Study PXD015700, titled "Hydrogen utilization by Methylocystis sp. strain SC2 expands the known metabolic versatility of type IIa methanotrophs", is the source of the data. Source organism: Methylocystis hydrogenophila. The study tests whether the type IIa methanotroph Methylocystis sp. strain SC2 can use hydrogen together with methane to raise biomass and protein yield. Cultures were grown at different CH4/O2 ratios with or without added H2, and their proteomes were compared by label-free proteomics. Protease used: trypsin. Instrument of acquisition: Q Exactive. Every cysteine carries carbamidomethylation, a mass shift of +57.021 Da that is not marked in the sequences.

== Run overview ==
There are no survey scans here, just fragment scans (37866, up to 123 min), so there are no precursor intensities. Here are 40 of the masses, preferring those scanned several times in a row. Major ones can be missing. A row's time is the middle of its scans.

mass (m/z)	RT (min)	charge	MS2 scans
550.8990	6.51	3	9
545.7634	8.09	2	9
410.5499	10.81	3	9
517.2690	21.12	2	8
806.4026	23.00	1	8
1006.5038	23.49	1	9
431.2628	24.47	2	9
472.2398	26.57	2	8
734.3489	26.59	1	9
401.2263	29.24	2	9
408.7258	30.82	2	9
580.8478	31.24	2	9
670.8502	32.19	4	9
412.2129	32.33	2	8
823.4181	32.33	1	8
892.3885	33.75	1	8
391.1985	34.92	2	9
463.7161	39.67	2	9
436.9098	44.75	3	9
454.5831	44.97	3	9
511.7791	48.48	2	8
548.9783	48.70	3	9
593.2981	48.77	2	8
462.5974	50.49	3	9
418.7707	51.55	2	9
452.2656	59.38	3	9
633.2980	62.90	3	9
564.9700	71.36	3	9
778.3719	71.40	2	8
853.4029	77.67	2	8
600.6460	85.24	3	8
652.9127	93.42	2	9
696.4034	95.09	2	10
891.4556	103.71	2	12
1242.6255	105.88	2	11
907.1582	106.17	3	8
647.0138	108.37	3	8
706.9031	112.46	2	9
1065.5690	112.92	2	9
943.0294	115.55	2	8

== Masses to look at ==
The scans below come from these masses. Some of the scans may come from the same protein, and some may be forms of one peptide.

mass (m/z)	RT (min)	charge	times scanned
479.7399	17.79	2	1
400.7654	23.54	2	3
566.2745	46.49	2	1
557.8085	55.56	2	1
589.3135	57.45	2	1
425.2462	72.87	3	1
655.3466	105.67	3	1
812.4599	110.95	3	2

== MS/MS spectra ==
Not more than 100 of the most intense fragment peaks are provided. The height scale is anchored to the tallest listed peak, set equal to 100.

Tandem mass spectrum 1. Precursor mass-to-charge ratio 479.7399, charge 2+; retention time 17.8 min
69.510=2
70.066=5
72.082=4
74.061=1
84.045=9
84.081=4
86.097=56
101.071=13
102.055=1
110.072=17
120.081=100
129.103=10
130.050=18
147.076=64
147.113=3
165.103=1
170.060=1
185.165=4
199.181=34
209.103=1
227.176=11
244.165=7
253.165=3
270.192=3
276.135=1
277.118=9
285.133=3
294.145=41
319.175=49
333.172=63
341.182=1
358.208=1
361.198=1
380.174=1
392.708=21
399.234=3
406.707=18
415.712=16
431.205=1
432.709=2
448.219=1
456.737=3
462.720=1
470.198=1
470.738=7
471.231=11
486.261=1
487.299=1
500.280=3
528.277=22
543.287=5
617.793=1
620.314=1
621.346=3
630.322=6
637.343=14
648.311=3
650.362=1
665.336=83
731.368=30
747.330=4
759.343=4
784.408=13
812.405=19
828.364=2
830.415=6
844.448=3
Proposed sequence: LREEHFQ (98%)
Marked peaks: 147.076 = y1 | 294.145 = y2 | 431.205 = y3 | 270.192 = b2 | 399.234 = b3 | 528.277 = b4 | 665.336 = b5 | 333.172 = b5^2 | 812.405 = b6 | 406.707 = b6^2 | 130.050 = y1-17 | 276.135 = y2-18 | 277.118 = y2-17 | 828.364 = y6-17 | 253.165 = b2-17 | 648.311 = b5-17 | 500.280 = a4 | 637.343 = a5 | 784.408 = a6 | 470.738 = p-18^2 | 471.231 = p-17^2 | 285.133 = int HF | 84.045 = E-18 immonium | 86.097 = L/I immonium | 101.071 = Q immonium | 102.055 = E immonium | 110.072 = H immonium | 120.081 = F immonium
Likely also present: IITSGGANPK, charge 2, m/z 479.27; its peaks: 147.113 = y1 | 227.176 = b2 | 244.165 = y2 | 358.208 = y3 | 543.287 = y6 | 630.322 = y7 | 731.368 = y8 | 844.448 = y9

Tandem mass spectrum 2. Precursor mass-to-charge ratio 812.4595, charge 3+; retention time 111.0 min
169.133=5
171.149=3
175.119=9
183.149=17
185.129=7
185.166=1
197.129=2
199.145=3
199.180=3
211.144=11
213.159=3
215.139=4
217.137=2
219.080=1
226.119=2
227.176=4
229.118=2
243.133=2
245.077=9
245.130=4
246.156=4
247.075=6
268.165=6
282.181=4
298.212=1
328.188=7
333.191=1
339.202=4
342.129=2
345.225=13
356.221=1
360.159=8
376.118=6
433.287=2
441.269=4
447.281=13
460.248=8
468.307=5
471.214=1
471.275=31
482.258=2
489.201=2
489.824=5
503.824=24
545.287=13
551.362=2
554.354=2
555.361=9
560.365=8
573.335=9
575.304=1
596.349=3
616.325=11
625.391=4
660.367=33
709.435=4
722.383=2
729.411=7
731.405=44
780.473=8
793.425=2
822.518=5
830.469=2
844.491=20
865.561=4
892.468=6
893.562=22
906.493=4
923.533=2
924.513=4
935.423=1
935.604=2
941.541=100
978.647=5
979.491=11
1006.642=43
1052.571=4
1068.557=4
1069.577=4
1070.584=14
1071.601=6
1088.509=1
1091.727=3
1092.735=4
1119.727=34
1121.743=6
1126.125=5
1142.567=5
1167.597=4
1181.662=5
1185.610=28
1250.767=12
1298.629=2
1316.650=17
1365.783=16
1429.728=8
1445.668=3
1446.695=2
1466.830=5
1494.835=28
Proposed sequence: ALLTRPQLLLMDEPLASLDVAR (99%)
Marked peaks: 175.119 = y1 | 246.156 = y2 | 345.225 = y3 | 460.248 = y4 | 573.335 = y5 | 660.367 = y6 | 731.405 = y7 | 844.491 = y8 | 941.541 = y9 | 471.275 = y9^2 | 1070.584 = y10 | 1185.610 = y11 | 1316.650 = y12 | 1429.728 = y13 | 1069.577 = y19^2 | 1126.125 = y20^2 | 185.129 = b2 | 298.212 = b3 | 555.361 = b5 | 780.473 = b7 | 893.562 = b8 | 447.281 = b8^2 | 1006.642 = b9 | 503.824 = b9^2 | 1119.727 = b10 | 560.365 = b10^2 | 1250.767 = b11 | 1365.783 = b12 | 1494.835 = b13 | 923.533 = y9-18 | 924.513 = y9-17 | 1052.571 = y10-18 | 1167.597 = y11-18 | 1298.629 = y12-18 | 551.362 = b10-18^2 | 865.561 = a8 | 978.647 = a9 | 1091.727 = a10 | 183.149 = int PL-28 | 197.129 = int LT-18 | 199.180 = int LL-28 | 211.144 = int PL | 215.139 = int LT | 217.137 = int LM-28 | 219.080 = int MD-28 | 226.119 = int PQ | 227.176 = int LL | 229.118 = int LD | 245.077 = int DE | 245.130 = int LM | 247.075 = int MD | 282.181 = int PLA | 328.188 = int LDV | 339.202 = int PQL | 342.129 = int DEP | 360.159 = int LMD | 376.118 = int MDE | 489.201 = int LMDE | 1092.735 = a10 isotope

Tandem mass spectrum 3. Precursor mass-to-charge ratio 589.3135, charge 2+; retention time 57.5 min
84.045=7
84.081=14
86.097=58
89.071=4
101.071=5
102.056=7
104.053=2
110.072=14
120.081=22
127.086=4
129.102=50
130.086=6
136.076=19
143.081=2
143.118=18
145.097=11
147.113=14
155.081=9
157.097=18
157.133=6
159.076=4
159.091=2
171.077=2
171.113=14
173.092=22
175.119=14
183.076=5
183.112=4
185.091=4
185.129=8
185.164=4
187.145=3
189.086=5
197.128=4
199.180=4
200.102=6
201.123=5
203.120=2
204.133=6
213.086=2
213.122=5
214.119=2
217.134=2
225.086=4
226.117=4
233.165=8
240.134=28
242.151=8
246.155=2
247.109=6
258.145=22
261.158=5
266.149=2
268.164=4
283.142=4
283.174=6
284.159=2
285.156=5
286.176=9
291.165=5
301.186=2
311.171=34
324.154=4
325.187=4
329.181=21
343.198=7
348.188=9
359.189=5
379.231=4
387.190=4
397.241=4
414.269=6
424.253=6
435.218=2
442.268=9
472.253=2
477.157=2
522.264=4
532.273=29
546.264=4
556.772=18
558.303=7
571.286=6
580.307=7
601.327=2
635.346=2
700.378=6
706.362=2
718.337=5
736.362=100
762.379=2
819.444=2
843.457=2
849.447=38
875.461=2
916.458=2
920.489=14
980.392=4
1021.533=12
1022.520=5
Proposed sequence: GVTALFGPSGSGK (99%)
Marked peaks: 147.113 = y1 | 204.133 = y2 | 291.165 = y3 | 348.188 = y4 | 435.218 = y5 | 532.273 = y6 | 736.362 = y8 | 849.447 = y9 | 920.489 = y10 | 1021.533 = y11 | 157.097 = b2 | 258.145 = b3 | 329.181 = b4 | 442.268 = b5 | 130.086 = y1-17 | 571.286 = y7-18 | 240.134 = b3-18 | 311.171 = b4-18 | 424.253 = b5-18 | 129.102 = a2 | 301.186 = a4 | 414.269 = a5 | 580.307 = p-18^2 | 127.086 = int GP-28 | 145.097 = int TA-28 | 155.081 = int GP | 157.133 = int AL-28 | 173.092 = int TA | 183.112 = int VT-18 | 185.091 = int PS | 185.129 = int AL | 201.123 = int VT | 233.165 = int LF-28 | 261.158 = int LF | 268.164 = int TAL-18 | 286.176 = int TAL | 84.081 = K-17 immonium | 86.097 = L/I immonium | 120.081 = F immonium

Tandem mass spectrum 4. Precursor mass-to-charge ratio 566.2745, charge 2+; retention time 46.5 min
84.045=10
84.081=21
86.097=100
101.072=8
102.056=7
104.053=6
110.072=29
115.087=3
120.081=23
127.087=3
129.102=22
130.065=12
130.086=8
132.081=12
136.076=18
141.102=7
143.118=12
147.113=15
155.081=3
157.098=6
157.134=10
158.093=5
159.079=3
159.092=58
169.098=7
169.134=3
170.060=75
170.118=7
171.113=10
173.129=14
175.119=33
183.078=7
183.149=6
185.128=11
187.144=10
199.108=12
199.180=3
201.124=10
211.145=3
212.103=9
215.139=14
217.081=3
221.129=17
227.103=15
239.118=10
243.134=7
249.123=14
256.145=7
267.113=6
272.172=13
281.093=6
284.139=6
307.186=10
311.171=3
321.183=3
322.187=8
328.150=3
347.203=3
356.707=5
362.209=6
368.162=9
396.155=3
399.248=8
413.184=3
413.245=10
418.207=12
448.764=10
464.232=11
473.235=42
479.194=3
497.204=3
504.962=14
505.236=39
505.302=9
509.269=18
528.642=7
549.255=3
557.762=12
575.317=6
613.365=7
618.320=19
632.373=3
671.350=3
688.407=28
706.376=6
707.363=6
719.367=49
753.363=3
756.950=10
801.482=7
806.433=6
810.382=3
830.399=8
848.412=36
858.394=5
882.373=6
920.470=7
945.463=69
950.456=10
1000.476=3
Proposed sequence: not identified

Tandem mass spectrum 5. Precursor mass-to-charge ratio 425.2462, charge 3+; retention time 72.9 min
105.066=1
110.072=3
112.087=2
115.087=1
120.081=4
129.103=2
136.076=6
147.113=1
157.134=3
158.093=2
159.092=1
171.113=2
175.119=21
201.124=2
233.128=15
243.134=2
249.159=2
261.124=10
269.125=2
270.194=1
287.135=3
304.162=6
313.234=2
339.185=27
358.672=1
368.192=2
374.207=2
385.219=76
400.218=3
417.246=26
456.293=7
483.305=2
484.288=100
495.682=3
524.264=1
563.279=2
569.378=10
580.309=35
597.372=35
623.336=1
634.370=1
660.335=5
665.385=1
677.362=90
Proposed sequence: RLDVLPYLER (99%)
Marked peaks: 175.119 = y1 | 304.162 = y2 | 417.246 = y3 | 580.309 = y4 | 677.362 = y5 | 339.185 = y5^2 | 270.194 = b2 | 385.219 = b3 | 484.288 = b4 | 597.372 = b5 | 158.093 = y1-17 | 287.135 = y2-17 | 400.218 = y3-17 | 563.279 = y4-17 | 660.335 = y5-17 | 368.192 = b3-17 | 456.293 = a4 | 569.378 = a5 | 233.128 = int PY-28 | 243.134 = int LE | 261.124 = int PY | 374.207 = int LPY | 112.087 = R-17 immonium | 136.076 = Y immonium

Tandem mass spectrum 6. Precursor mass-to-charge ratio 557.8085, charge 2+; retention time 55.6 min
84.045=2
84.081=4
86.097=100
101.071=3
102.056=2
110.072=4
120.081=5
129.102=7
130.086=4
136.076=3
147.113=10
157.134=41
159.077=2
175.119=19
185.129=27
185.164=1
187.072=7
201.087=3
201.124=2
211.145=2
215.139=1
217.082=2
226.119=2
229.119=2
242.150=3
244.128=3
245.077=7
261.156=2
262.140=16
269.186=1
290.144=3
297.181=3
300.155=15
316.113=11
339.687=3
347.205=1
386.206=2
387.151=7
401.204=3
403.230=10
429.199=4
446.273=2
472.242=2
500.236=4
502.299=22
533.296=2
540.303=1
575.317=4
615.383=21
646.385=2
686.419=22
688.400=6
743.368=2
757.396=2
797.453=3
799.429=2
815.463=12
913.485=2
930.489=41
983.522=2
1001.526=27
Proposed sequence: none found

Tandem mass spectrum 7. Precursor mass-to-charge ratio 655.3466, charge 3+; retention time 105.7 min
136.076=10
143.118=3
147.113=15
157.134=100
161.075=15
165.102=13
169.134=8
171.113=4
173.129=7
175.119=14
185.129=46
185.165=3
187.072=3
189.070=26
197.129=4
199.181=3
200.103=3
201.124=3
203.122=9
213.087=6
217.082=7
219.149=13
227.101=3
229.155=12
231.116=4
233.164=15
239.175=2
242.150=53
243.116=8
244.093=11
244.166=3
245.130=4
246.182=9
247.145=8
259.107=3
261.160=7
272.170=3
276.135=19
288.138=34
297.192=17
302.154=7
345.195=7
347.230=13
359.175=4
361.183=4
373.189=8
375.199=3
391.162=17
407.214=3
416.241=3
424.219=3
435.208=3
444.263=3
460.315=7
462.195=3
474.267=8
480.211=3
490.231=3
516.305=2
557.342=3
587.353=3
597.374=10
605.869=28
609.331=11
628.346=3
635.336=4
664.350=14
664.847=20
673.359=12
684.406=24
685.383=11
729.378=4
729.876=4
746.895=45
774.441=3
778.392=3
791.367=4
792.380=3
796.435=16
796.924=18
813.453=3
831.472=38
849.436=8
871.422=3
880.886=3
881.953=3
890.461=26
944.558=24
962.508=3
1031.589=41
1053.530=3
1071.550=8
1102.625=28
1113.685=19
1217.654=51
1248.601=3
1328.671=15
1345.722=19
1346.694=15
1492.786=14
Proposed sequence: ALGMVFQDASLFSHLTVK (99%)
Marked peaks: 147.113 = y1 | 246.182 = y2 | 347.230 = y3 | 460.315 = y4 | 597.374 = y5 | 684.406 = y6 | 831.472 = y7 | 416.241 = y7^2 | 944.558 = y8 | 1031.589 = y9 | 516.305 = y9^2 | 1102.625 = y10 | 1217.654 = y11 | 609.331 = y11^2 | 1345.722 = y12 | 673.359 = y12^2 | 1492.786 = y13 | 746.895 = y13^2 | 796.435 = y14^2 | 890.461 = y16^2 | 185.129 = b2 | 242.150 = b3 | 373.189 = b4 | 229.155 = y2-17 | 813.453 = y7-18 | 1328.671 = y12-17 | 664.350 = y12-18^2 | 664.847 = y12-17^2 | 881.953 = y16-17^2 | 729.378 = b7-18 | 157.134 = a2 | 345.195 = a4 | 143.118 = int LG-28 | 161.075 = int GM-28 | 171.113 = int LG | 173.129 = int SL-28 | 187.072 = int DA | 189.070 = int GM | 201.124 = int SL | 203.122 = int MV-28 | 219.149 = int VF-28 | 231.116 = int MV | 233.164 = int LF-28 | 244.093 = int QD | 247.145 = int VF | 261.160 = int LF | 276.135 = int FQ | 288.138 = int GMV | 302.154 = int LGM | 391.162 = int FQD | 435.208 = int GMVF | 490.231 = int VFQD

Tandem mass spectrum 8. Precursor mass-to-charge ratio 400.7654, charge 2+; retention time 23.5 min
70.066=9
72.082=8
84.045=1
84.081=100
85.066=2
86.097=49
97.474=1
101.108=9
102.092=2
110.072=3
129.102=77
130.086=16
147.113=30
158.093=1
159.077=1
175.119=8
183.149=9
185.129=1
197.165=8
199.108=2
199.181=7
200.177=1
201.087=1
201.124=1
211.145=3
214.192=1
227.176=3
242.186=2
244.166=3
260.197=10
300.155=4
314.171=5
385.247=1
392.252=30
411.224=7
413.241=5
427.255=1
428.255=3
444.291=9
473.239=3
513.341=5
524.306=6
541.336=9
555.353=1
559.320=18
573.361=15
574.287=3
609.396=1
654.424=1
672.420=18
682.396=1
Proposed sequence: KVEAIIK (85%)
Marked peaks: 147.113 = y1 | 260.197 = y2 | 573.361 = y5 | 428.255 = b4 | 541.336 = b5 | 654.424 = b6 | 129.102 = y1-18 | 130.086 = y1-17 | 242.186 = y2-18 | 555.353 = y5-18 | 211.145 = b2-17 | 411.224 = b4-17 | 524.306 = b5-17 | 101.108 = a1 | 200.177 = a2 | 513.341 = a5 | 392.252 = p-17^2 | 185.129 = int AI | 199.181 = int II-28 | 201.087 = int EA | 227.176 = int II | 300.155 = int VEA | 314.171 = int EAI | 413.241 = int VEAI | 427.255 = int EAII | 72.082 = V immonium | 84.045 = E-18 immonium | 84.081 = K-17 immonium | 86.097 = L/I immonium

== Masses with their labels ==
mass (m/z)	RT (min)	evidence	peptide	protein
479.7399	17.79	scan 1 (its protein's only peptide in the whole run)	LREEHFQ	Cysteine rich repeat-containing protein (A0ABX6EG36) (rests on one peptide)
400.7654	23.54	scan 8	KVEAIIK	-
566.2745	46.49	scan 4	unlabelled	-
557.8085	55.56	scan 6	unlabelled	-
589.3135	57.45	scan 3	GVTALFGPSGSGK	modC
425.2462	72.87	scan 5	RLDVLPYLER	modC
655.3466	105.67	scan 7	ALGMVFQDASLFSHLTVK	modC
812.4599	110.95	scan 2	ALLTRPQLLLMDEPLASLDVAR	modC

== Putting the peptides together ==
- Scans 2, 3, 5 and 7: 4 peptides of Molybdenum ABC transporter ATP-binding protein (modC, A0ABX6EJU6, Methylocystis rosea). These scans cover residues 37-49, 89-106 and 158-189 of its 372 residues.